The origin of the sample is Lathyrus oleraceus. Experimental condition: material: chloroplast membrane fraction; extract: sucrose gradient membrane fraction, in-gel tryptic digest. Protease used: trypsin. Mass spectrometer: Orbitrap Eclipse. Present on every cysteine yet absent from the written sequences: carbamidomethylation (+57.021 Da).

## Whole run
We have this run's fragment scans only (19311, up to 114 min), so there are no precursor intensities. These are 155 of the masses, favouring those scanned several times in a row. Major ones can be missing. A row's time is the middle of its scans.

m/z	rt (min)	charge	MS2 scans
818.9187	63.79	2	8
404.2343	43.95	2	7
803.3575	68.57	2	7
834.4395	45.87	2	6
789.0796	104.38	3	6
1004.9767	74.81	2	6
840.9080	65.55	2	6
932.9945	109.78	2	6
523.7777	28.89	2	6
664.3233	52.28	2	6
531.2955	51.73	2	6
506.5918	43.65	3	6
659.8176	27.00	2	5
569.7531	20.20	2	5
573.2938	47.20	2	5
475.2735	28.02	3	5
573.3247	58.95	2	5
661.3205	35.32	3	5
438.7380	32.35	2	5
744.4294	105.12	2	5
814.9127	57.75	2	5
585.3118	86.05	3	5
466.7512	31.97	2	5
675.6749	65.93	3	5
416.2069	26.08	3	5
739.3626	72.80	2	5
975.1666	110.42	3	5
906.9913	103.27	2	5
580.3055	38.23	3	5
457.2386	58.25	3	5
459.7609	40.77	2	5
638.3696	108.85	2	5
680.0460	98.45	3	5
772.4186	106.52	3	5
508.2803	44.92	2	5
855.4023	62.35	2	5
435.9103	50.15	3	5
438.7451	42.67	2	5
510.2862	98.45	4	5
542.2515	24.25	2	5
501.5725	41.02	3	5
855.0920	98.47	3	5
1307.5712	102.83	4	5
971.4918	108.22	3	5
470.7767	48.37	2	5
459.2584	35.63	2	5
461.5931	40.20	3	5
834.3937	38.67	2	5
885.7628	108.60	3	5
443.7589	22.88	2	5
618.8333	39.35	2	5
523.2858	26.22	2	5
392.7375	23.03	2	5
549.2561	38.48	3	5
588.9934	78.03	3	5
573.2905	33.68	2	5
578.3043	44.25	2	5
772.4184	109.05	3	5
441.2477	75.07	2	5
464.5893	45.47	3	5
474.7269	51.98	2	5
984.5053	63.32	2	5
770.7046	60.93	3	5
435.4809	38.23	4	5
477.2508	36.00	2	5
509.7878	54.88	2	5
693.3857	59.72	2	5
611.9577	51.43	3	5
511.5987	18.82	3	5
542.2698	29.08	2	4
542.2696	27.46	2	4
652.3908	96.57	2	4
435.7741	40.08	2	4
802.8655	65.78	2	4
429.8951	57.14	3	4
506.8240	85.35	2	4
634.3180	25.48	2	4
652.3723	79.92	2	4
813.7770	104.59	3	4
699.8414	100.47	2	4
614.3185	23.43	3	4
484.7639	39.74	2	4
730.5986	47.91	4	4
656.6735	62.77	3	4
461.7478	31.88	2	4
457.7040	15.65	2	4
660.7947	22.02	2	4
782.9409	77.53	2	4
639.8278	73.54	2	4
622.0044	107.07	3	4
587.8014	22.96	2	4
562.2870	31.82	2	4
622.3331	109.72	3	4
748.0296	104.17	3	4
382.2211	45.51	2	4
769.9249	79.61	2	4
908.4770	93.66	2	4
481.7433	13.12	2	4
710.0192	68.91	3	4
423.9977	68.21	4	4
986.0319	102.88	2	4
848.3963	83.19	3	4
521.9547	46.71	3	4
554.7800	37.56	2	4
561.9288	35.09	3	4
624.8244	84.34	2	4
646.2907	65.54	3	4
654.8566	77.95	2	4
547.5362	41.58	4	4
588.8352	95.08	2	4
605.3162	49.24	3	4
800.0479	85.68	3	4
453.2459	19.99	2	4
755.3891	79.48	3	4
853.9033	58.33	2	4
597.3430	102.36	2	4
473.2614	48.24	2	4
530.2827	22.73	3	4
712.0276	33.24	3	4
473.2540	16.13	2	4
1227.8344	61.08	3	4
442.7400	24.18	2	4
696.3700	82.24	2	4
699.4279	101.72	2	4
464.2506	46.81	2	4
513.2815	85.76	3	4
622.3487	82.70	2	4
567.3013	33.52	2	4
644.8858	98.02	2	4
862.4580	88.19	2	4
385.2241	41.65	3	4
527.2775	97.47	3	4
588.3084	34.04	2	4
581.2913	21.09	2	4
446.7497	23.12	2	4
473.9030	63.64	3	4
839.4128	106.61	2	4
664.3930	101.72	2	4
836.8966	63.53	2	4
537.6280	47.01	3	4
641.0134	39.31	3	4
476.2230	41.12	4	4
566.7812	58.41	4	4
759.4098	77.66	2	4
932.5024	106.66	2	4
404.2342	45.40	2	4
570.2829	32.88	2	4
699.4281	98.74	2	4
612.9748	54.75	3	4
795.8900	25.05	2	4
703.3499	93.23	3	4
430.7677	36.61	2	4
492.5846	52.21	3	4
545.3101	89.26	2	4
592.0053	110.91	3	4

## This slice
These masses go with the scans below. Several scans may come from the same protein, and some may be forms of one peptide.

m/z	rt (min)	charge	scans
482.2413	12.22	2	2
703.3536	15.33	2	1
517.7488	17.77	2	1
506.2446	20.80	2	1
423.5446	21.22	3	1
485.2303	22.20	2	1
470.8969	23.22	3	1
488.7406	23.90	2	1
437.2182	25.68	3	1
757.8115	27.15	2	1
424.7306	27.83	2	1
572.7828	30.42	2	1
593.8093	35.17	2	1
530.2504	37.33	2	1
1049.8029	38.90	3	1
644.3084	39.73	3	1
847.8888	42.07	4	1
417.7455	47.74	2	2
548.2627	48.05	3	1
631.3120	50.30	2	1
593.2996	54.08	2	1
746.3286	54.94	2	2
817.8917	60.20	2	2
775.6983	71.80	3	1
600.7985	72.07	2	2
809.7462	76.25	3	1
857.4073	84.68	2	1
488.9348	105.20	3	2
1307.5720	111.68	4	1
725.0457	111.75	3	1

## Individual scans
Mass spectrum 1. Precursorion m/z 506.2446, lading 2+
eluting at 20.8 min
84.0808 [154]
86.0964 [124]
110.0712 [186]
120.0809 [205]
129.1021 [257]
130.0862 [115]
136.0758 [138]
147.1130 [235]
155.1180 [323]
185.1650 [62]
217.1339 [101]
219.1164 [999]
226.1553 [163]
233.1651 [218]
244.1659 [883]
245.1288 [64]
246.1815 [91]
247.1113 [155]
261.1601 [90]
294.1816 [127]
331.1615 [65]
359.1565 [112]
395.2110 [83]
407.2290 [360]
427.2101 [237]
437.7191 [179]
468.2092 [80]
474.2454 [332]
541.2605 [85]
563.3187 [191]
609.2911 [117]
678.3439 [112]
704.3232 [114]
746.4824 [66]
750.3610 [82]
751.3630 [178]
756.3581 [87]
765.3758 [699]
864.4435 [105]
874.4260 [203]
Annotated peaks:
mz,ion
84.0808,immonium K-NH3
120.0809,immonium F
129.1021,y1-H2O
130.0862,y1-NH3
147.1130,y1
395.2110,y7-CH4SO^2+
427.2101,y7^2+
474.2454,p-CH4SO^2+
609.2911,y5
756.3581,y6
Matches:
- ASPFVESM[+15.9949]K (prob. 90%)
Looks chimeric with: M[+15.9949]VSDGVYPK (2+, m/z 506.24): y2 244.1659, b2 247.1113, y3 407.2290, y5 563.3187, y6 678.3439, y7 765.3758, y8 864.4435

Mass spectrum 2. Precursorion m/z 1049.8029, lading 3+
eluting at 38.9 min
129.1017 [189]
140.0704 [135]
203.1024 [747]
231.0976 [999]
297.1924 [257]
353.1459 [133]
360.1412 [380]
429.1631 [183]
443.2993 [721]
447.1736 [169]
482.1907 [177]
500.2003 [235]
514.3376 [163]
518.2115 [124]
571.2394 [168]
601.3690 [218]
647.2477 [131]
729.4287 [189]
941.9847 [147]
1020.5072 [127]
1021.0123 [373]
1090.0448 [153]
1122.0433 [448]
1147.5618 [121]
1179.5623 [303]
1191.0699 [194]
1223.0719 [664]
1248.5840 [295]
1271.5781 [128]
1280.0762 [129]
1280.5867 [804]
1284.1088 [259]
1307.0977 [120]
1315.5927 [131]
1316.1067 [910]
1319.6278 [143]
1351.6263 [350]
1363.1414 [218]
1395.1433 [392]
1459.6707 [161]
Annotated peaks:
mz,ion
129.1017,y1-H2O
203.1024,a2
231.0976,b2
297.1924,int PAK
360.1412,b3
429.1631,b4-H2O
443.2993,y4
447.1736,b4
500.2003,b5-H2O
514.3376,y5
518.2115,b5
571.2394,b6-H2O
601.3690,y6
729.4287,y7
1020.5072,y19^2+
1271.5781,y24-NH3^2+
1280.0762,y24^2+
1307.0977,y25-NH3^2+
1315.5927,y25^2+
Matches:
- TEESAADSDSDSAANYKDTM[+15.9949]EALQSAPAKK (prob. 90%)

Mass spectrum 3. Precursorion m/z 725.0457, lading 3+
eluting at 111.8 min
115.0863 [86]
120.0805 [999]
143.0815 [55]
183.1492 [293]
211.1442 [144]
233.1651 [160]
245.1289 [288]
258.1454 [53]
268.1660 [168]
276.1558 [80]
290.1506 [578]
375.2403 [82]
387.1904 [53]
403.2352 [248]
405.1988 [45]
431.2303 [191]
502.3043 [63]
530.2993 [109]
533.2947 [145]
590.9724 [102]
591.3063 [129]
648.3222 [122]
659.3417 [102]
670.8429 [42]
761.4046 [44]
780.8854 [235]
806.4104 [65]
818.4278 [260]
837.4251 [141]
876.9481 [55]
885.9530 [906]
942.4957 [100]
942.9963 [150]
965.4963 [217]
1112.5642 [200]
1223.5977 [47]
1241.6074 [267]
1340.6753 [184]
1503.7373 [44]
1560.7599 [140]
Annotated peaks:
mz,ion
115.0863,a2
120.0805,immonium F
143.0815,b2
183.1492,int LP-CO
211.1442,int LP
258.1454,y2-H2O
268.1660,int PLG
276.1558,y2
290.1506,b3
375.2403,a4
387.1904,y3-H2O
403.2352,b4
405.1988,y3
431.2303,int PLGY
530.2993,int PLGYV
533.2947,y4
648.3222,y5
659.3417,int PLGYVE
670.8429,y11^2+
761.4046,y6
780.8854,y13^2+
818.4278,y7
837.4251,y14^2+
876.9481,y15-H2O^2+
885.9530,y15^2+
942.4957,y16^2+
942.9963,y16^2+ iso1
965.4963,y8
1112.5642,y9
1223.5977,y10-H2O
1241.6074,y10
1340.6753,y11
1503.7373,y12
1560.7599,y13
Matches:
- AAFLPLGYVEFFGIDKEEK (prob. 99%)

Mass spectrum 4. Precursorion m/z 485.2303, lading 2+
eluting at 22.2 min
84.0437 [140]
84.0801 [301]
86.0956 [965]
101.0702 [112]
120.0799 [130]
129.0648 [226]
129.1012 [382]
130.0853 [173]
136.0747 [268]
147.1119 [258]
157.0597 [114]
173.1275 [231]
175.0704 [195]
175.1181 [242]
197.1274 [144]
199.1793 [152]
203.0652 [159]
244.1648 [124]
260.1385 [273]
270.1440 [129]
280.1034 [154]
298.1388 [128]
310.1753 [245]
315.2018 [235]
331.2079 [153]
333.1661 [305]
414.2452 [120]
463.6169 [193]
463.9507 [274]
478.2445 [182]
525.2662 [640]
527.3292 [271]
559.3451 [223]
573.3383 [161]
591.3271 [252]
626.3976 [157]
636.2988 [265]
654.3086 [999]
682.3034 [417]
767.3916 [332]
Annotated peaks:
mz,ion
84.0437,immonium E-H2O
84.0801,immonium K-NH3
120.0799,immonium F
129.1012,y1-H2O
130.0853,y1-NH3
147.1119,y1
173.1275,a2
270.1440,b3-H2O
682.3034,y6
Matches:
- TVSGEDSFK (prob. 60%)
- anything else (prob. 40%)

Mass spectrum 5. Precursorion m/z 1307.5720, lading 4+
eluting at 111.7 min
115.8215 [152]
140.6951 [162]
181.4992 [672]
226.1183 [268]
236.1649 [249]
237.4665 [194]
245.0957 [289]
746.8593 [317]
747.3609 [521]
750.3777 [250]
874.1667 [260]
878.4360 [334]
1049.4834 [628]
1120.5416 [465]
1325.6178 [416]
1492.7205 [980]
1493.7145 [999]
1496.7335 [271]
Annotated peaks: -
Matches: unassigned

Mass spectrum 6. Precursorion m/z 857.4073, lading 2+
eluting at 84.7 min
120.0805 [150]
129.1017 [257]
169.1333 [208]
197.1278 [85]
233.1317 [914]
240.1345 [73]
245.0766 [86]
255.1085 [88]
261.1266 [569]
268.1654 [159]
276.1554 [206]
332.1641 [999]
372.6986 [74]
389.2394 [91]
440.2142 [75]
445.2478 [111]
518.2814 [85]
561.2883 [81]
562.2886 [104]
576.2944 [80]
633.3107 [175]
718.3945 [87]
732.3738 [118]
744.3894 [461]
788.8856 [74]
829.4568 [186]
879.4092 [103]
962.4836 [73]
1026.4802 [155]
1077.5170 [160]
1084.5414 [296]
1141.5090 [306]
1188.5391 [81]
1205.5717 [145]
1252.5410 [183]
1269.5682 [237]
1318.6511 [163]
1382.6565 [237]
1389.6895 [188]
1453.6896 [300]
Annotated peaks:
mz,ion
120.0805,immonium F
197.1278,b2-CH4SO
233.1317,a2
245.0766,int DE
261.1266,b2
268.1654,b3-CH4SO
276.1554,y2
332.1641,b3
389.2394,y3
440.2142,y7^2+
445.2478,b4
518.2814,y4
633.3107,y5
732.3738,y6
879.4092,y7
962.4836,y8-CH4SO
1026.4802,y8
1077.5170,y9-CH4SO
1141.5090,y9
1205.5717,y10-CH4SO
1252.5410,y10-NH3
1269.5682,y10
1318.6511,y11-CH4SO
1382.6565,y11
1389.6895,y12-CH4SO
1453.6896,y12
Matches:
- M[+15.9949]IALQDFM[+15.9949]VDELKE (prob. 99%)

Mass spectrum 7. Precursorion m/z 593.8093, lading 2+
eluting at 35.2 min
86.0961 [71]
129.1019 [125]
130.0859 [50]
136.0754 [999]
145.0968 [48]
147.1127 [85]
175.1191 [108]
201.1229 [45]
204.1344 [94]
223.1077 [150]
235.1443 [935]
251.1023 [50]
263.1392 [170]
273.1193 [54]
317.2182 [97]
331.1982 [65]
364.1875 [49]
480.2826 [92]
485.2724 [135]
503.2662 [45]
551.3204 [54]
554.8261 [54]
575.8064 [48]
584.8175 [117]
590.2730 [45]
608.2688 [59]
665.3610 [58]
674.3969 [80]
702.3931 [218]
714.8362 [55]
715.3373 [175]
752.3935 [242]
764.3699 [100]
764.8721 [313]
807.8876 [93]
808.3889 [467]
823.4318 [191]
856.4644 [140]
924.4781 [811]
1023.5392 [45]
Annotated peaks:
mz,ion
86.0961,immonium L/I
129.1019,y1-H2O
130.0859,y1-NH3
136.0754,immonium Y
147.1127,y1
201.1229,int VT
204.1344,y2
235.1443,a2
263.1392,b2
273.1193,int ASN
317.2182,y3
364.1875,b3
480.2826,y4
551.3204,y5
665.3610,y6
752.3935,y7
823.4318,y8
924.4781,y9
1023.5392,y10
Matches:
- YVTASNAYLGK (prob. 99%)

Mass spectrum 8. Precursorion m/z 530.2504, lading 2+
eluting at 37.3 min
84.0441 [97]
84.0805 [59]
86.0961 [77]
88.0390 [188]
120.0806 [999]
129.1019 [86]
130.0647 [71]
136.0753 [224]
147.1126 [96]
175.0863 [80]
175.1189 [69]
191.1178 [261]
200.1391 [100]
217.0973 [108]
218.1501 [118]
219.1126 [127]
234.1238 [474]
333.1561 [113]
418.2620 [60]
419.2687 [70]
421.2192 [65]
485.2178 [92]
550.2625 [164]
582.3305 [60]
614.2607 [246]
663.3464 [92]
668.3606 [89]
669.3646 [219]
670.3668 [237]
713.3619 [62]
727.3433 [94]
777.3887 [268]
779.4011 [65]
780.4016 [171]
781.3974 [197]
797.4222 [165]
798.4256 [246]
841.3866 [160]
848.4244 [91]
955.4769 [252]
Annotated peaks:
mz,ion
84.0441,immonium E-H2O
86.0961,immonium L/I
120.0806,immonium F
136.0753,immonium Y
175.1189,y1
191.1178,a2
219.1126,b2
333.1561,b3
421.2192,y3-CH4SO
485.2178,y3
550.2625,y4-CH4SO
614.2607,y4
663.3464,y5-CH4SO
727.3433,y5
777.3887,y6-CH4SO
841.3866,y6
848.4244,y7-CH4SO
Matches:
- FANIEYM[+15.9949]R (prob. 99%)

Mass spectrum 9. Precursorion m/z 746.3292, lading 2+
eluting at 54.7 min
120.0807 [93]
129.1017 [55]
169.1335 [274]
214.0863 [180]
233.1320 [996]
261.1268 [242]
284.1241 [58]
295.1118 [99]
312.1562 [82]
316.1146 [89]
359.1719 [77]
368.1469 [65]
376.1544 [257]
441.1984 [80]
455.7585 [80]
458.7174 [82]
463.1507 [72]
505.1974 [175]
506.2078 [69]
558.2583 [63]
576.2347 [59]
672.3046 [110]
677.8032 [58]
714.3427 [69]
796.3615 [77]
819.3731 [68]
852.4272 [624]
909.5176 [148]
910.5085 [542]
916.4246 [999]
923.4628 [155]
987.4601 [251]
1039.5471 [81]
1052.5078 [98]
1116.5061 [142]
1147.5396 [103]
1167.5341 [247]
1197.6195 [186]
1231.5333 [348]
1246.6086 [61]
Annotated peaks:
mz,ion
120.0807,immonium F
129.1017,y1-H2O
233.1320,a2
261.1268,b2
312.1562,b3-CH4SO
316.1146,int DEA
359.1719,int PFN
376.1544,b3
441.1984,b4-CH4SO
458.7174,y7^2+
505.1974,b4
506.2078,int PFNM[+15.9949]
558.2583,y4
576.2347,b5
672.3046,y5
819.3731,y6
852.4272,y7-CH4SO
916.4246,y7
923.4628,y8-CH4SO
987.4601,y8
1052.5078,y9-CH4SO
1116.5061,y9
1167.5341,y10-CH4SO
1231.5333,y10
Matches:
- M[+15.9949]IDEAPFNM[+15.9949]YTK (prob. 99%)

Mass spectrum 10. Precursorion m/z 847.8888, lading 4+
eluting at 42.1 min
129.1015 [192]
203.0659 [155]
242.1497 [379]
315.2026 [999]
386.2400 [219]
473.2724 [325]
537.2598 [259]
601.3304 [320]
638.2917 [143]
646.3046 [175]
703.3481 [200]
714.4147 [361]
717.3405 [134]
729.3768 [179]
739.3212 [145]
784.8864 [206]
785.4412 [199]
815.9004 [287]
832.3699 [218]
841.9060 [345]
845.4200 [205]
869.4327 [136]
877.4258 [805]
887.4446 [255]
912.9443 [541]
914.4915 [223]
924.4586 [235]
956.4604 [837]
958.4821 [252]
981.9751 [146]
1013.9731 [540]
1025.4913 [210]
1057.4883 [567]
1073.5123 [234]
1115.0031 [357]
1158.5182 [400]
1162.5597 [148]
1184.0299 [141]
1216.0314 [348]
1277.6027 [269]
Annotated peaks:
mz,ion
129.1015,y1-H2O
203.0659,int DS
242.1497,b2
315.2026,y3
386.2400,y4
473.2724,y5
537.2598,b10^2+
601.3304,y6
638.2917,b12^2+
703.3481,y13^2+
714.4147,y7
729.3768,b6
739.3212,b14^2+
784.8864,y14^2+
841.9060,y15^2+
845.4200,y16-CH4SO^2+
869.4327,b8-H2O
877.4258,y16^2+
887.4446,b8
912.9443,y17^2+
914.4915,y9
924.4586,y18-CH4SO^2+
956.4604,y18^2+
958.4821,b9
981.9751,y19-CH4SO^2+
1013.9731,y19^2+
1025.4913,y20-CH4SO^2+
1057.4883,y20^2+
1073.5123,b10
1115.0031,y21^2+
1158.5182,y22^2+
1184.0299,y23-CH4SO^2+
1216.0314,y23^2+
1277.6027,y12
Matches:
- IQKTEESAADSDSDSAANYKDTM[+15.9949]EALQSAPAK (prob. 99%)

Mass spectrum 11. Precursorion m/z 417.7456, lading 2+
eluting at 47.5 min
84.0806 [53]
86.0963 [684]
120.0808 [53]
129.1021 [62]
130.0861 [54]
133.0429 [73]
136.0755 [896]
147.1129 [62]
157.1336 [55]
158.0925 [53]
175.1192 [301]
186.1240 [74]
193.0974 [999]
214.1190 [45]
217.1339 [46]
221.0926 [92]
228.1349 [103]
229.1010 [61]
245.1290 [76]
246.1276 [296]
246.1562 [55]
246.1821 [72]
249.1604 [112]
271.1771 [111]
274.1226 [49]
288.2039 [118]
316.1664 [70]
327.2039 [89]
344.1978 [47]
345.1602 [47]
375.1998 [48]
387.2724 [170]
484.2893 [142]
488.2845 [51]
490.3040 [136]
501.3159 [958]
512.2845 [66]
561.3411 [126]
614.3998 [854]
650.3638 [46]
Annotated peaks:
mz,ion
86.0963,immonium L/I
136.0755,immonium Y
158.0925,y1-NH3
175.1192,y1
186.1240,int NV-CO
193.0974,a2
214.1190,int NV
221.0926,b2
228.1349,int IN
271.1771,y2-NH3
288.2039,y2
316.1664,b3-H2O
327.2039,int INV
387.2724,y3
484.2893,y4-NH3
501.3159,y4
614.3998,y5
Matches:
- GYINVLR (prob. 99%)

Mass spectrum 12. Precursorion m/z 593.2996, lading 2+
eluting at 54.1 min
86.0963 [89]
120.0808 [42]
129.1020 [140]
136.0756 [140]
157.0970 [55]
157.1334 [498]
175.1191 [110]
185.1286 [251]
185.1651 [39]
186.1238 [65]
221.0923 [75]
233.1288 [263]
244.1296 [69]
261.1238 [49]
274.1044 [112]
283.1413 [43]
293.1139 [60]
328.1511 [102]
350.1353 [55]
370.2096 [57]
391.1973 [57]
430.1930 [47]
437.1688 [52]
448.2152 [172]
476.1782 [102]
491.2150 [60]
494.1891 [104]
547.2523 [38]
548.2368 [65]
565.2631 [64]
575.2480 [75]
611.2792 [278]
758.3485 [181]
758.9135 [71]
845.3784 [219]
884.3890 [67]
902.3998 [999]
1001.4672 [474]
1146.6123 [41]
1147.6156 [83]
Annotated peaks:
mz,ion
86.0963,immonium L/I
120.0808,immonium F
129.1020,int VG-CO
136.0756,immonium Y
157.0970,int VG
157.1334,a2
175.1191,y1
185.1286,b2
221.0923,int YG
244.1296,int VGS
274.1044,int GTD
391.1973,y3
437.1688,int YGTD
448.2152,y4
611.2792,y5
758.3485,y6
845.3784,y7
884.3890,y8-H2O
902.3998,y8
1001.4672,y9
Matches:
- ALVGSFYGTDR (prob. 99%)

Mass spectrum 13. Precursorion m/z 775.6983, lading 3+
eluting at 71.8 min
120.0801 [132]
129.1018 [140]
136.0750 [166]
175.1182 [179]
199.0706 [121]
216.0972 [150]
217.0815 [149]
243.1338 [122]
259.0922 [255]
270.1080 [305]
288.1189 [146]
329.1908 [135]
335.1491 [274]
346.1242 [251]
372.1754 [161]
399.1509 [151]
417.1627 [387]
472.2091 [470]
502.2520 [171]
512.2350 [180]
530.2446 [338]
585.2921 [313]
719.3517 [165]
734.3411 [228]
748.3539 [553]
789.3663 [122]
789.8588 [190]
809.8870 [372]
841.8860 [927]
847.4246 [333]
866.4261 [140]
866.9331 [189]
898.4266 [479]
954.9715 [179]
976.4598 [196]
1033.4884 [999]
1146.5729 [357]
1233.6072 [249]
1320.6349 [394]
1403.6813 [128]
Annotated peaks:
mz,ion
136.0750,immonium Y
175.1182,y1
199.0706,int SE-H2O
216.0972,int SQ
217.0815,int SE
243.1338,int EL
259.0922,int EE
270.1080,b3-H2O
288.1189,b3
335.1491,y2
346.1242,int SEE
372.1754,int EEL
399.1509,b4-H2O
417.1627,b4
472.2091,y3
502.2520,a5
512.2350,b5-H2O
530.2446,b5
585.2921,y4
734.3411,y12^2+
748.3539,y5
789.3663,y13-H2O^2+
789.8588,y13-NH3^2+
809.8870,y14-CH4SO^2+
841.8860,y14^2+
847.4246,y6
866.4261,y15-CH4SO^2+
866.9331,y15-CH4SO^2+ iso1
898.4266,y15^2+
954.9715,y16^2+
976.4598,y7
1033.4884,y8
1146.5729,y9
1233.6072,y10
1320.6349,y11
1403.6813,y12-CH4SO
Matches:
- ASEELISQM[+15.9949]SSLGEVYLHCR (prob. 99%)

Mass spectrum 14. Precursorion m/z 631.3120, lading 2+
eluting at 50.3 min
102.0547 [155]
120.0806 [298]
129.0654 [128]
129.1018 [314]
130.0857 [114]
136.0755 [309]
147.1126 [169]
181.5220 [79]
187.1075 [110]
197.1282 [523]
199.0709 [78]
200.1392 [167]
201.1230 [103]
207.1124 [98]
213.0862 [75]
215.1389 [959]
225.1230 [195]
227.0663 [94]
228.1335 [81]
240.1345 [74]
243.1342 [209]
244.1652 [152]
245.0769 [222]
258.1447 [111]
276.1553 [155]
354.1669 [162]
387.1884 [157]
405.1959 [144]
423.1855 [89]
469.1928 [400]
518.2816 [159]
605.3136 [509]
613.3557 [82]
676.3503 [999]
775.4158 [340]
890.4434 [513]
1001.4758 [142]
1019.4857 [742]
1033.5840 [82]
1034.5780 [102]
Annotated peaks:
mz,ion
102.0547,a1
129.1018,y1-H2O
130.0857,y1-NH3
147.1126,y1
201.1230,int SL
215.1389,a2
225.1230,b2-H2O
227.0663,int ED-H2O
243.1342,b2
245.0769,int ED
258.1447,y2-H2O
276.1553,y2
354.1669,b3-H2O
387.1884,y3-H2O
405.1959,y3
469.1928,b4-H2O
518.2816,y4
605.3136,y5
676.3503,y6
775.4158,y7
890.4434,y8
1001.4758,y9-H2O
1019.4857,y9
Matches:
- EIEDVASLEEK (prob. 99%)

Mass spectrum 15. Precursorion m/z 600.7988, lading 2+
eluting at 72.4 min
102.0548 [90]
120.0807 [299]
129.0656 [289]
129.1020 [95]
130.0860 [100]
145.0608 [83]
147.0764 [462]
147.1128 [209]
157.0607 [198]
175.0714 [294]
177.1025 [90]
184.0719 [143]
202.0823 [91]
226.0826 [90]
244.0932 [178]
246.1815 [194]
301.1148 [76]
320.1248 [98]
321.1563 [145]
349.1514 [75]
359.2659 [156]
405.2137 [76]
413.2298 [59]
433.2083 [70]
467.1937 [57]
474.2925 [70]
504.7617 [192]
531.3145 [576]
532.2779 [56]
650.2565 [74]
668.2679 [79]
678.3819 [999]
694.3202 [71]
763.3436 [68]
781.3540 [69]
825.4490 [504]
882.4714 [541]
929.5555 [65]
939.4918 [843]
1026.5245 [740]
Annotated peaks:
mz,ion
120.0807,immonium F
129.1020,y1-H2O
130.0860,y1-NH3
145.0608,int SG
147.0764,a2
147.1128,y1
157.0607,b2-H2O
175.0714,b2
184.0719,int SGG-H2O
202.0823,int SGG
244.0932,b3-H2O
246.1815,y2
301.1148,b4-H2O
320.1248,int FGD
349.1514,int SGGF
359.2659,y3
413.2298,y7^2+
433.2083,int FGDI
467.1937,int FFGD
474.2925,y4
504.7617,y10-H2O^2+
531.3145,y5
678.3819,y6
825.4490,y7
882.4714,y8
939.4918,y9
1026.5245,y10
Matches:
- SSSGGFFGDIVK (prob. 99%)

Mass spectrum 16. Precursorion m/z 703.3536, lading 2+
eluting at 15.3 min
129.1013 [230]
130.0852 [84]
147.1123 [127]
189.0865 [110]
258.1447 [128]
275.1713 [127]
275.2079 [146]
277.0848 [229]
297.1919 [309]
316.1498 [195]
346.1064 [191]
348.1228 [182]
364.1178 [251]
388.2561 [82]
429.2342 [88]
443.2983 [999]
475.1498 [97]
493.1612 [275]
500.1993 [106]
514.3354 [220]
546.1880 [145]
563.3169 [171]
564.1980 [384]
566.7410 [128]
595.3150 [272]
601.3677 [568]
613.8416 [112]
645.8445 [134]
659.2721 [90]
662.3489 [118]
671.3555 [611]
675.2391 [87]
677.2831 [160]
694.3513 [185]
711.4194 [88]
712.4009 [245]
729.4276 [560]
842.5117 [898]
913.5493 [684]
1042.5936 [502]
Against scan 2, this peptide measures about 1741.69 Da lighter. Recurring here: that scan's y4, y5, y6 and y7.
Annotated peaks:
mz,ion
129.1013,y1-H2O
130.0852,y1-NH3
147.1123,y1
189.0865,a2
275.2079,y2
277.0848,int M[+15.9949]E
297.1919,int PAK
346.1064,b3-H2O
348.1228,int M[+15.9949]EA
364.1178,b3
443.2983,y4
475.1498,b4-H2O
493.1612,b4
500.1993,b5-CH4SO
514.3354,y5
546.1880,b5-H2O
563.3169,y11-CH4SO^2+
564.1980,b5
595.3150,y11^2+
601.3677,y6
613.8416,y12-CH4SO^2+
645.8445,y12^2+
659.2721,b6-H2O
671.3555,p-CH4SO^2+
677.2831,b6
694.3513,p-H2O^2+
711.4194,y7-H2O
712.4009,y7-NH3
729.4276,y7
842.5117,y8
913.5493,y9
1042.5936,y10
Matches:
- DTM[+15.9949]EALQSAPAKK (prob. 99%)

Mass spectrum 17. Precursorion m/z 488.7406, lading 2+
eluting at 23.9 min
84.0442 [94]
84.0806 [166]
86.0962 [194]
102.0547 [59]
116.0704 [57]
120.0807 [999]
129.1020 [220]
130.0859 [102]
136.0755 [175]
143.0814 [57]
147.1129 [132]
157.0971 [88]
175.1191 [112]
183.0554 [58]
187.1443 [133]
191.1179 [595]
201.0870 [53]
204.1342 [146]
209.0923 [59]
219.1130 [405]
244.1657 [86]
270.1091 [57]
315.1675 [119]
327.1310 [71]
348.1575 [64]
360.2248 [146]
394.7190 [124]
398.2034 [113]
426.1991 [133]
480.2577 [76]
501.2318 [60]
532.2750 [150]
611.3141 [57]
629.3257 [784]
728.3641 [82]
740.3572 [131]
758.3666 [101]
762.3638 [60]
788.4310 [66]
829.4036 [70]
Annotated peaks:
mz,ion
84.0442,immonium E-H2O
84.0806,immonium K-NH3
102.0547,immonium E
120.0807,immonium F
129.1020,y1-H2O
130.0859,y1-NH3
147.1129,y1
157.0971,int GV
191.1179,a2
201.0870,int AE
204.1342,y2
219.1130,b2
270.1091,int PGD
315.1675,y7^2+
327.1310,int PGDG
348.1575,b3
360.2248,y4
426.1991,int PGDGV
532.2750,y6
611.3141,y7-H2O
629.3257,y7
740.3572,y8-H2O
758.3666,y8
829.4036,y9
Matches:
- FAEPGDGVGK (prob. 99%)

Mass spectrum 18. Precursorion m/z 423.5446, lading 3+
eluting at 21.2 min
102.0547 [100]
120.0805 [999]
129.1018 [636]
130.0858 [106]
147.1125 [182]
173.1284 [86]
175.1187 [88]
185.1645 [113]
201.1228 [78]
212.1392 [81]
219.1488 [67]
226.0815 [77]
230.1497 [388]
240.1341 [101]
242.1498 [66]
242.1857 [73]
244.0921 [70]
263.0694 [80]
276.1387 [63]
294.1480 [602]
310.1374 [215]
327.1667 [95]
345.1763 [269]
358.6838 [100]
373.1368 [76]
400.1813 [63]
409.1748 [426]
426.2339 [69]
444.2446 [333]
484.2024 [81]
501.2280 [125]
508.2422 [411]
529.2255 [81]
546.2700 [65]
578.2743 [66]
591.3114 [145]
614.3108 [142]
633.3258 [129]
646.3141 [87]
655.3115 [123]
Annotated peaks:
mz,ion
102.0547,immonium E
120.0805,immonium F
129.1018,y1-H2O
130.0858,y1-NH3
147.1125,y1
226.0815,int EN-H2O
230.1497,y2-CH4SO
242.1857,b2
244.0921,int EN
263.0694,int DM[+15.9949]
276.1387,y2-H2O
294.1480,y2
345.1763,y3-CH4SO
373.1368,int ENE
409.1748,y3
444.2446,y4-CH4SO
501.2280,int KENE
508.2422,y4
546.2700,y9-CH4SO^2+
578.2743,y9^2+
591.3114,y5-CH4SO
614.3108,b5
655.3115,y5
Matches:
- IKENEFVDM[+15.9949]K (prob. 99%)

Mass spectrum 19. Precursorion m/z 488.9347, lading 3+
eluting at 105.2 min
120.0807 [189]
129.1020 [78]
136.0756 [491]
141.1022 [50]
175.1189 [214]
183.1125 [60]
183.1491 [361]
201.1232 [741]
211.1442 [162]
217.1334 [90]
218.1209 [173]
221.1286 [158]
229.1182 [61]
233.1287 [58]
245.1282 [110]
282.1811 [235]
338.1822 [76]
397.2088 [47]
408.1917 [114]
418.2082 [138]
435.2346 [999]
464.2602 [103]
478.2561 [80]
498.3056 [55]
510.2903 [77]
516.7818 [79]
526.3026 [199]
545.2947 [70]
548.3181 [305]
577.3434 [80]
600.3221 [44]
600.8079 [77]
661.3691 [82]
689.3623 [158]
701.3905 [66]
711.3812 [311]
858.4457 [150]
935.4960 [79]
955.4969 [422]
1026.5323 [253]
Annotated peaks:
mz,ion
120.0807,immonium F
136.0756,immonium Y
175.1189,y1
183.1491,int LP-CO
201.1232,a2
211.1442,int LP
217.1334,int PF-CO
218.1209,y3^2+
229.1182,b2
245.1282,int PF
282.1811,int PIA
338.1822,y2
408.1917,int PFY
418.2082,y3-NH3
435.2346,y3
478.2561,y7^2+
510.2903,b5
526.3026,int PIAPF
548.3181,y4
689.3623,int PIAPFY
711.3812,y5
858.4457,y6
955.4969,y7
1026.5323,y8
Matches:
- DLPIAPFYLPYR (prob. 99%)

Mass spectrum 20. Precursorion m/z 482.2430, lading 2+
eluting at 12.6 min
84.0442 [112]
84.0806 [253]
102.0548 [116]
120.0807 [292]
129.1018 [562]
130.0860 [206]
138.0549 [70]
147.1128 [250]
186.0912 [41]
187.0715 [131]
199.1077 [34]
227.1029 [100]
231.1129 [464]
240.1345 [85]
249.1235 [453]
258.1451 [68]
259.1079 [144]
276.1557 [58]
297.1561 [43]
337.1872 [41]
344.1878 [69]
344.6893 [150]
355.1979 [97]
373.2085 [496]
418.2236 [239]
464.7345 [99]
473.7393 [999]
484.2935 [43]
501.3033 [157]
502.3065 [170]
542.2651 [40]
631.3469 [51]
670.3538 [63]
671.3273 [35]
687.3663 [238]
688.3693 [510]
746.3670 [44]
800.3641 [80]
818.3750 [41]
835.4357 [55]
Annotated peaks:
mz,ion
84.0442,immonium E-H2O
84.0806,immonium K-NH3
102.0548,a1
120.0807,immonium F
129.1018,y1-H2O
130.0860,y1-NH3
147.1128,y1
249.1235,a2
258.1451,y2-H2O
259.1079,b2-H2O
276.1557,y2
344.1878,y6^2+
355.1979,y3-H2O
373.2085,y3
501.3033,y4
687.3663,y6
Matches:
- EFGEKPEK (prob. 99%)

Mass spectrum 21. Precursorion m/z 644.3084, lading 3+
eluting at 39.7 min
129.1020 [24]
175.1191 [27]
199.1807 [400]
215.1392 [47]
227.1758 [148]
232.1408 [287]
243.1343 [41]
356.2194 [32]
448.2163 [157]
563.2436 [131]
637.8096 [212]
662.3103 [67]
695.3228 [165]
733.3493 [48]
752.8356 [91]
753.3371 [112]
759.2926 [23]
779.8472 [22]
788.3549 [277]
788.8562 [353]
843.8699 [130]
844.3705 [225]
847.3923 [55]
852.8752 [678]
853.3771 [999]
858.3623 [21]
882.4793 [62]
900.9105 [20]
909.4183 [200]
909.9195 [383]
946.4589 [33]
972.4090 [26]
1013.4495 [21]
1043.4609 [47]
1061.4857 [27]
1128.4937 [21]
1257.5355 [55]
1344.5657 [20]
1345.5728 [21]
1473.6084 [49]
Annotated peaks:
mz,ion
175.1191,y1
199.1807,a2
215.1392,int LE-CO
227.1758,b2
232.1408,y2
243.1343,int LE
356.2194,b3
448.2163,y4
563.2436,y5
637.8096,y12^2+
662.3103,y6
695.3228,y13^2+
733.3493,y7
752.8356,y14^2+
753.3371,y14^2+ iso1
779.8472,y15-NH3^2+
788.3549,y15^2+
788.8562,y15^2+ iso1
843.8699,y16-H2O^2+
844.3705,y16-NH3^2+
847.3923,y8
852.8752,y16^2+
853.3771,y16^2+ iso1
900.9105,y17-NH3^2+
909.4183,y17^2+
909.9195,y17^2+ iso1
946.4589,y9
1061.4857,y10
Matches:
- ILEADDGRDVNAVDTDGR (prob. 99%)

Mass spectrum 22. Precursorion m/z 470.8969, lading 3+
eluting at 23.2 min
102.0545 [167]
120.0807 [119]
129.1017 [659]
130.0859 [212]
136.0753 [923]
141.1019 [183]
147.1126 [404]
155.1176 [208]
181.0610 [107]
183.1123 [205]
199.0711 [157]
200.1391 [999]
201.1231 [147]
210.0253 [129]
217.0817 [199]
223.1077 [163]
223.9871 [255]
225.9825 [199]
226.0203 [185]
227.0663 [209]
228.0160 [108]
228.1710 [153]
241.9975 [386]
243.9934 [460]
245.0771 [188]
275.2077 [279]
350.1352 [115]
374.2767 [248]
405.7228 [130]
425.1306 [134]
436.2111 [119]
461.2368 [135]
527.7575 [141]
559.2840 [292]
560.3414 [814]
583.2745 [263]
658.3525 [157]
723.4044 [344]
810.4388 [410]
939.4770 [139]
Annotated peaks:
mz,ion
102.0545,immonium E
129.1017,y1-H2O
130.0859,y1-NH3
136.0753,immonium Y
147.1126,y1
199.0711,int ES-H2O
200.1391,a2
217.0817,int ES
227.0663,int ED-H2O
228.1710,int VK
245.0771,int ED
275.2077,y2
350.1352,int YGE
374.2767,y3
405.7228,y7^2+
461.2368,y8-H2O^2+
527.7575,y9^2+
560.3414,y5
583.2745,y10-H2O^2+
723.4044,y6
810.4388,y7
939.4770,y8
Matches:
- NIEDESYGEVKK (prob. 99%)

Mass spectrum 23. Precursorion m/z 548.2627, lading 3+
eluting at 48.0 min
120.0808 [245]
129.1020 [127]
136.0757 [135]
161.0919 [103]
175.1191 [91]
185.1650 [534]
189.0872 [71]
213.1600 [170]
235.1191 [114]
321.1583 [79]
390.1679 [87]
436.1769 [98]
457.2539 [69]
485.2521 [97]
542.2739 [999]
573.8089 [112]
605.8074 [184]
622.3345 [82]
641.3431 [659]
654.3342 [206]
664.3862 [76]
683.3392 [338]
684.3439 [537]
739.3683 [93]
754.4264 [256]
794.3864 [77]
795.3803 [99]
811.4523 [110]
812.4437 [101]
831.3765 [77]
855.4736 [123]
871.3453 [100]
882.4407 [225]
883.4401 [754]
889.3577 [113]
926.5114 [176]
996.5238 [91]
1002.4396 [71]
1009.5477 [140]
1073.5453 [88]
Annotated peaks:
mz,ion
120.0808,immonium F
136.0757,immonium Y
161.0919,a2
175.1191,y1
185.1650,int LV-CO
189.0872,b2
213.1600,int LV
235.1191,int PH
321.1583,y2-NH3
436.1769,b8-H2O^2+
485.2521,y3
542.2739,y4
573.8089,y10-CH4SO^2+
605.8074,y10^2+
622.3345,y11-CH4SO^2+
641.3431,y5
654.3342,y11^2+
754.4264,y6
855.4736,y7
871.3453,b8-H2O
889.3577,b8
926.5114,y8
1002.4396,b9
1009.5477,y9-CH4SO
1073.5453,y9
Matches:
- TSM[+15.9949]PHM[+15.9949]ATLVGFYR (prob. 99%)

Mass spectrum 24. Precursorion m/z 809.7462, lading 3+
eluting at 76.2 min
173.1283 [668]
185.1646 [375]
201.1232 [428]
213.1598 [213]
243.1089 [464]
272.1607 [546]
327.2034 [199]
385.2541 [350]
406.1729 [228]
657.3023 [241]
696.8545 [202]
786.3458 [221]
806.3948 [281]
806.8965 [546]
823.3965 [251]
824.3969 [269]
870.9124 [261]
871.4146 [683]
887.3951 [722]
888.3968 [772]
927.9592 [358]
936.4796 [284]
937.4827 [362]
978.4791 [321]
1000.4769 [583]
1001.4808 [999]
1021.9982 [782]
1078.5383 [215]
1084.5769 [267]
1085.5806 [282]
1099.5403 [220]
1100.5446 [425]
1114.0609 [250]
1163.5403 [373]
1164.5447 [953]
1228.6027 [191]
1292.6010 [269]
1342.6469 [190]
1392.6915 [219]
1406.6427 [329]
Annotated peaks:
mz,ion
173.1283,a2
201.1232,b2
272.1607,b3
385.2541,y3
806.3948,y15^2+
806.8965,y15^2+ iso1
870.9124,y16^2+
871.4146,y16^2+ iso1
1084.5769,y10
1085.5806,y10 iso1
1342.6469,b13
Matches:
- SLALSTLEGYSGYGAEQGEKPLR via the M+1 peak (prob. 90%)

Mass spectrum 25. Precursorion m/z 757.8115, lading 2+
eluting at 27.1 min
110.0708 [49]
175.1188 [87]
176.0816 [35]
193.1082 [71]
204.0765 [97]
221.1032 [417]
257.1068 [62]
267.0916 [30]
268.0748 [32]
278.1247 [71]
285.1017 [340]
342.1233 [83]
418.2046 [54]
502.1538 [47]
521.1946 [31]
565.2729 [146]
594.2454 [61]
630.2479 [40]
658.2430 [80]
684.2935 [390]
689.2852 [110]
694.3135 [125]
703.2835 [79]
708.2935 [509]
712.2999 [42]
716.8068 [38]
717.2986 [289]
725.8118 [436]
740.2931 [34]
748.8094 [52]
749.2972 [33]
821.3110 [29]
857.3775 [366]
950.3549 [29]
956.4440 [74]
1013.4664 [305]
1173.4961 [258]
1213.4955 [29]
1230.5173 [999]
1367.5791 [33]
Annotated peaks:
mz,ion
110.0708,immonium H
175.1188,y1
221.1032,b2-CH4SO
257.1068,a2
267.0916,b2-H2O
278.1247,b3-CH4SO
285.1017,b2
342.1233,b3
418.2046,y3
502.1538,b4
565.2729,y4
594.2454,b6-CH4SO
630.2479,a6
658.2430,b6
684.2935,y11^2+
694.3135,y5
725.8118,p-CH4SO^2+
748.8094,p-H2O^2+
749.2972,p-NH3^2+
821.3110,b7
857.3775,y6
950.3549,b8
956.4440,y7
1013.4664,y8
1173.4961,y9
1213.4955,y10-NH3
1230.5173,y10
1367.5791,y11
Matches:
- M[+15.9949]HGCGVYEFNER (prob. 99%)

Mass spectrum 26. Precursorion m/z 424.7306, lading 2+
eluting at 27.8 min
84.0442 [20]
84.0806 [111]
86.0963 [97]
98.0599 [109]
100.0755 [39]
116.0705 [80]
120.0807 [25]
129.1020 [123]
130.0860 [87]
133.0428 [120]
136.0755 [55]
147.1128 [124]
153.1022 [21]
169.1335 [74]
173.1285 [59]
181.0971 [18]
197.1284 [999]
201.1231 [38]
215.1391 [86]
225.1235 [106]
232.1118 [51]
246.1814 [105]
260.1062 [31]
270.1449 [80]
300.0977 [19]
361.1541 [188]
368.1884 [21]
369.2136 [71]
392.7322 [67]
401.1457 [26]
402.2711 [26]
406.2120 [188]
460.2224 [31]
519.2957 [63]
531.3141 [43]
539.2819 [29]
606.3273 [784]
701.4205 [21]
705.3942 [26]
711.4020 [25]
Annotated peaks:
mz,ion
84.0442,immonium E-H2O
84.0806,immonium K-NH3
86.0963,immonium L/I
129.1020,y1-H2O
130.0860,y1-NH3
147.1128,y1
246.1814,y2
392.7322,p-CH4SO^2+
402.2711,y4
531.3141,y5
539.2819,b6-CH4SO
701.4205,y7
Matches:
- M[+15.9949]GLEGVVK (prob. 90%)

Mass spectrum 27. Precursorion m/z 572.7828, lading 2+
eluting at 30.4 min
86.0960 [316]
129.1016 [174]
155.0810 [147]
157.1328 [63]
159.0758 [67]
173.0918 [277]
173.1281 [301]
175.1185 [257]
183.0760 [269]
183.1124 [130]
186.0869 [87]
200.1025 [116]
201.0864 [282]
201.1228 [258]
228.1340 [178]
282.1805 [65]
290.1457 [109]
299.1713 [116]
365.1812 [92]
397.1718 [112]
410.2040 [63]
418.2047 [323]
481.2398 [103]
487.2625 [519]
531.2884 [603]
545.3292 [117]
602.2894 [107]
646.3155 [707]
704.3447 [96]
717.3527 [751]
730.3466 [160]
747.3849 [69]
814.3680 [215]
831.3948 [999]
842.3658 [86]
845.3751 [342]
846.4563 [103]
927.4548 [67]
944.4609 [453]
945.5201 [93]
Annotated peaks:
mz,ion
86.0960,immonium L/I
173.0918,a2
175.1185,y1
183.0760,b2-H2O
186.0869,int NA
201.0864,b2
228.1340,int LN
290.1457,y2
299.1713,int ALN
410.2040,b4-H2O
418.2047,y3
481.2398,b5-H2O
531.2884,y4
646.3155,y5
717.3527,y6
814.3680,y7-NH3
831.3948,y7
927.4548,y8-NH3
Matches:
- EALNADIQDR (prob. 99%)

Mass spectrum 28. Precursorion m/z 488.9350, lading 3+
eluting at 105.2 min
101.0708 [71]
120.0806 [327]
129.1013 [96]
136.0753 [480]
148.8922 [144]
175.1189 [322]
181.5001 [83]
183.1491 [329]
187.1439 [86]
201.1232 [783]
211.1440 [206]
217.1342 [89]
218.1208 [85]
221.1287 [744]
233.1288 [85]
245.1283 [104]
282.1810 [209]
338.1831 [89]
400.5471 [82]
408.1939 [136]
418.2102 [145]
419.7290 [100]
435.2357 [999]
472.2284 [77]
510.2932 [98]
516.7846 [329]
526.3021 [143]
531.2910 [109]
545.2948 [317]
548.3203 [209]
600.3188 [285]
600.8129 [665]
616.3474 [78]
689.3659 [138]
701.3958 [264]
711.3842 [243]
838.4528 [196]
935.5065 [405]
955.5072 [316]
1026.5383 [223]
The same precursor as scan 19 and at about the same time. The peaks in common include scan 19's y1, y2, y3, y3^2+, y4, y5, y7 and y8.
Annotated peaks:
mz,ion
120.0806,immonium F
136.0753,immonium Y
175.1189,y1
183.1491,int LP-CO
201.1232,a2
211.1440,int LP
217.1342,int PF-CO
218.1208,y3^2+
245.1283,int PF
282.1810,int PIA
338.1831,y2
408.1939,int PFY
418.2102,y3-NH3
435.2357,y3
510.2932,b5
526.3021,int PIAPF
531.2910,y4-NH3
548.3203,y4
689.3659,int PIAPFY
711.3842,y5
955.5072,y7
1026.5383,y8
Matches:
- DLPIAPFYLPYR (prob. 99%)

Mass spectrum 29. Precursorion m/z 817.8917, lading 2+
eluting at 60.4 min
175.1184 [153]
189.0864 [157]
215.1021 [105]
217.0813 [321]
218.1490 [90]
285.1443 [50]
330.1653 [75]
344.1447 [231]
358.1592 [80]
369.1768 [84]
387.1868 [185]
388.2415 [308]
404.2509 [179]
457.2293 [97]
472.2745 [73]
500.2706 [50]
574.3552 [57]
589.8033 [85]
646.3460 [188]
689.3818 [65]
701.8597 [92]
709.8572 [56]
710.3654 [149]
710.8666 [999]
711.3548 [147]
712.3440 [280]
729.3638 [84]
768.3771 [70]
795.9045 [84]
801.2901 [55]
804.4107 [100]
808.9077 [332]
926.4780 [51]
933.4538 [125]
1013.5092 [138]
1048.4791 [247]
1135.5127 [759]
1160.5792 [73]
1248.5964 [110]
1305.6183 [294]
Annotated peaks:
mz,ion
189.0864,a2
217.0813,b2
218.1490,y2
330.1653,b3
369.1768,b4-H2O
387.1868,b4
404.2509,y4
472.2745,a5
500.2706,b5
574.3552,y6
689.3818,y7
709.8572,y14^2+
804.4107,y8
933.4538,y9
1048.4791,y10
1135.5127,y11
1248.5964,y12
1305.6183,y13
Matches:
- SELGLSDEDDAVSVAK (prob. 99%)
Looks chimeric with: VDELFSTIPEDGRR (2+, m/z 817.41): y1 175.1184, b2 215.1021, b3 344.1447, y3 388.2415, b4 457.2293, y6 729.3638

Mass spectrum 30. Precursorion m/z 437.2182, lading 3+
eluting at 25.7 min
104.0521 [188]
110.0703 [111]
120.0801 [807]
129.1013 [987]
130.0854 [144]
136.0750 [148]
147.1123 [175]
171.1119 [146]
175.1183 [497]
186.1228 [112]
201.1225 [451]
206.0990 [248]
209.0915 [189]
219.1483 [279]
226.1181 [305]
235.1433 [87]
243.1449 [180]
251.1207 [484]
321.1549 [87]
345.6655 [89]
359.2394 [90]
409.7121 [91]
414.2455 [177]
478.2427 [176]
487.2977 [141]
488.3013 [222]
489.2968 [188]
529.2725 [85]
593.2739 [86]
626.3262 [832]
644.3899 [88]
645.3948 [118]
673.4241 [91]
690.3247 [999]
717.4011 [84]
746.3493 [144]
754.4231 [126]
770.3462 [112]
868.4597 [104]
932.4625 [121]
Annotated peaks:
mz,ion
104.0521,immonium M
120.0801,immonium F
175.1183,y1
251.1207,a2
345.6655,y6^2+
409.7121,y7^2+
414.2455,y4-CH4SO
478.2427,y4
529.2725,y5-CH4SO
593.2739,y5
626.3262,y6-CH4SO
690.3247,y6
754.4231,y7-CH4SO
868.4597,y8-CH4SO
932.4625,y8
Matches:
- MFVNKPDGM[+15.9949]VR (prob. 99%)

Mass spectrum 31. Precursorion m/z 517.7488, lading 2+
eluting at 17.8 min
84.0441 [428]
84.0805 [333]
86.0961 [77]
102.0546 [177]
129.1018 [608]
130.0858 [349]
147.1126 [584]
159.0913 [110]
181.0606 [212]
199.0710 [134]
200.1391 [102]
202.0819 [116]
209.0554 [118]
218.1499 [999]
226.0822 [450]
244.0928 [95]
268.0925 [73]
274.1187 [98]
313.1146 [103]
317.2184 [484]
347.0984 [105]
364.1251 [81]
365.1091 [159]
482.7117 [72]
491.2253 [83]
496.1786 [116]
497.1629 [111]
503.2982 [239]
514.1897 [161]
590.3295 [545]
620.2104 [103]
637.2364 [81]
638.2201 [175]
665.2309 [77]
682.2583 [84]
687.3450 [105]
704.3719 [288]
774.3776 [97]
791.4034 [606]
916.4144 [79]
Annotated peaks:
mz,ion
84.0441,immonium E-H2O
84.0805,immonium K-NH3
102.0546,a1
129.1018,y1-H2O
130.0858,y1-NH3
147.1126,y1
159.0913,immonium W
200.1391,y2-H2O
202.0819,int NS
218.1499,y2
226.0822,b2-H2O
244.0928,b2
274.1187,int SW
313.1146,b3-H2O
317.2184,y3
503.2982,y4
514.1897,b5-H2O
590.3295,y5
687.3450,y6-NH3
704.3719,y6
774.3776,y7-NH3
791.4034,y7
Matches:
- ENSNSWVAK (prob. 99%)

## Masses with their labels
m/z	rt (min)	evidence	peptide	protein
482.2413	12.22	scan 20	EFGEKPEK	Protein TIC 100 (A0A9D4X3G5)
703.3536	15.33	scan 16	DTM[+15.9949]EALQSAPAKK	Protein TIC 100 (A0A9D4X3G5)
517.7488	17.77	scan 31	ENSNSWVAK	Photosystem II repair protein PSB27-H1, chloroplastic (A0A9D4VHL1)
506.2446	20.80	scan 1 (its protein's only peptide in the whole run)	ASPFVESM[+15.9949]K	Uncharacterized protein (A0A9D5B1Z9) (rests on one peptide)
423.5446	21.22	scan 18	IKENEFVDM[+15.9949]K	DUF6821 domain-containing protein (A0A9D5BHD1)
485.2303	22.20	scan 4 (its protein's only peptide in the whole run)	TVSGEDSFK (uncertain)	Transportin mos14 (A0A9D4X963), if the peptide is right (rests on one peptide)
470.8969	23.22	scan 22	NIEDESYGEVKK	Chromo domain-containing protein (A0A9D4ZWE5)
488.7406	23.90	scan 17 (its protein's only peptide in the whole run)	FAEPGDGVGK	S1 motif domain-containing protein (A0A9D4ZU87) (rests on one peptide)
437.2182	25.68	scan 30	MFVNKPDGM[+15.9949]VR	Protein TIC 100 (A0A9D4X3G5)
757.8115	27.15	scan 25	M[+15.9949]HGCGVYEFNER	Protein TIC 100 (A0A9D4X3G5)
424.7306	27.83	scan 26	M[+15.9949]GLEGVVK	Chromo domain-containing protein (A0A9D4ZWE5)
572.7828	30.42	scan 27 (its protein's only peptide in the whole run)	EALNADIQDR	Uncharacterized protein (A0A9D4XEH0) (rests on one peptide)
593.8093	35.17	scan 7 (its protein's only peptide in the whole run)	YVTASNAYLGK	L-gulonolactone oxidase (A0A9D5AZ20) (rests on one peptide)
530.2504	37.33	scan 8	FANIEYM[+15.9949]R	Aminotransferase class I/classII large domain-containing protein (A0A9D4ZXV3)
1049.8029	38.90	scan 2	TEESAADSDSDSAANYKDTM[+15.9949]EALQSAPAKK	Protein TIC 100 (A0A9D4X3G5)
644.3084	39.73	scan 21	ILEADDGRDVNAVDTDGR	Chromo domain-containing protein (A0A9D4ZWE5)
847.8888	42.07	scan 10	IQKTEESAADSDSDSAANYKDTM[+15.9949]EALQSAPAK	Protein TIC 100 (A0A9D4X3G5)
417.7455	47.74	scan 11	GYINVLR	N-acetyltransferase domain-containing protein (A0A9D4YGZ8)
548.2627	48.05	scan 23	TSM[+15.9949]PHM[+15.9949]ATLVGFYR	N-acetyltransferase domain-containing protein (A0A9D4YGZ8)
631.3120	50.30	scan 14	EIEDVASLEEK	ARP2/3 actin-organizing complex subunit Arc5 (A0A9D4VLC6)
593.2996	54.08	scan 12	ALVGSFYGTDR	Plastid lipid-associated protein/fibrillin conserved domain-containing protein (A0A9D5BNP7)
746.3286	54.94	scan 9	M[+15.9949]IDEAPFNM[+15.9949]YTK	N-acetyltransferase domain-containing protein (A0A9D4YGZ8)
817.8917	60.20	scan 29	SELGLSDEDDAVSVAK	Protein TIC 100 (A0A9D4X3G5)
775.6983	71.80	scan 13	ASEELISQM[+15.9949]SSLGEVYLHCR	N-acetyltransferase domain-containing protein (A0A9D4YGZ8)
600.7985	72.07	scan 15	SSSGGFFGDIVK	Phospholipid hydroperoxide glutathione peroxidase, chloroplastic (O24296)
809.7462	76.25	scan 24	SLALSTLEGYSGYGAEQGEKPLR via the M+1 peak	Aminotransferase class I/classII large domain-containing protein (A0A9D4ZXV3)
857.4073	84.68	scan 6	M[+15.9949]IALQDFM[+15.9949]VDELKE	Carbamoyl phosphate synthase arginine-specific large chain, chloroplastic (A0A9D5AP59)
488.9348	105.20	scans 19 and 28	DLPIAPFYLPYR	Protein TIC 100 (A0A9D4X3G5)
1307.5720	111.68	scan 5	no label	-
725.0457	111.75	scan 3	AAFLPLGYVEFFGIDKEEK	Protein TIC 100 (A0A9D4X3G5)

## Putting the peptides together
- Scans 2, 3, 10, 16, 19, 20, 25, 28, 29 and 30: 9 peptides of Protein TIC 100 (KIW84_057159, A0A9D4X3G5). These scans cover residues 49-81, 149-160, 310-317, 331-342, 381-391, 537-555 and 621-636 of its 829 residues.
- Scans 8 and 24: 2 peptides of Aminotransferase class I/classII large domain-containing protein (KIW84_072703, A0A9D4ZXV3). These scans cover residues 126-148 and 219-226 of its 470 residues.
- Scans 9, 11, 13 and 23: 4 peptides of N-acetyltransferase domain-containing protein (KIW84_023260, A0A9D4YGZ8). These scans cover residues 126-132, 144-157 and 219-250 of its 294 residues.
- Scans 21, 22 and 26: 3 peptides of Chromo domain-containing protein (KIW84_074082, A0A9D4ZWE5). These scans cover residues 61-72, 132-149 and 241-248 of its 382 residues.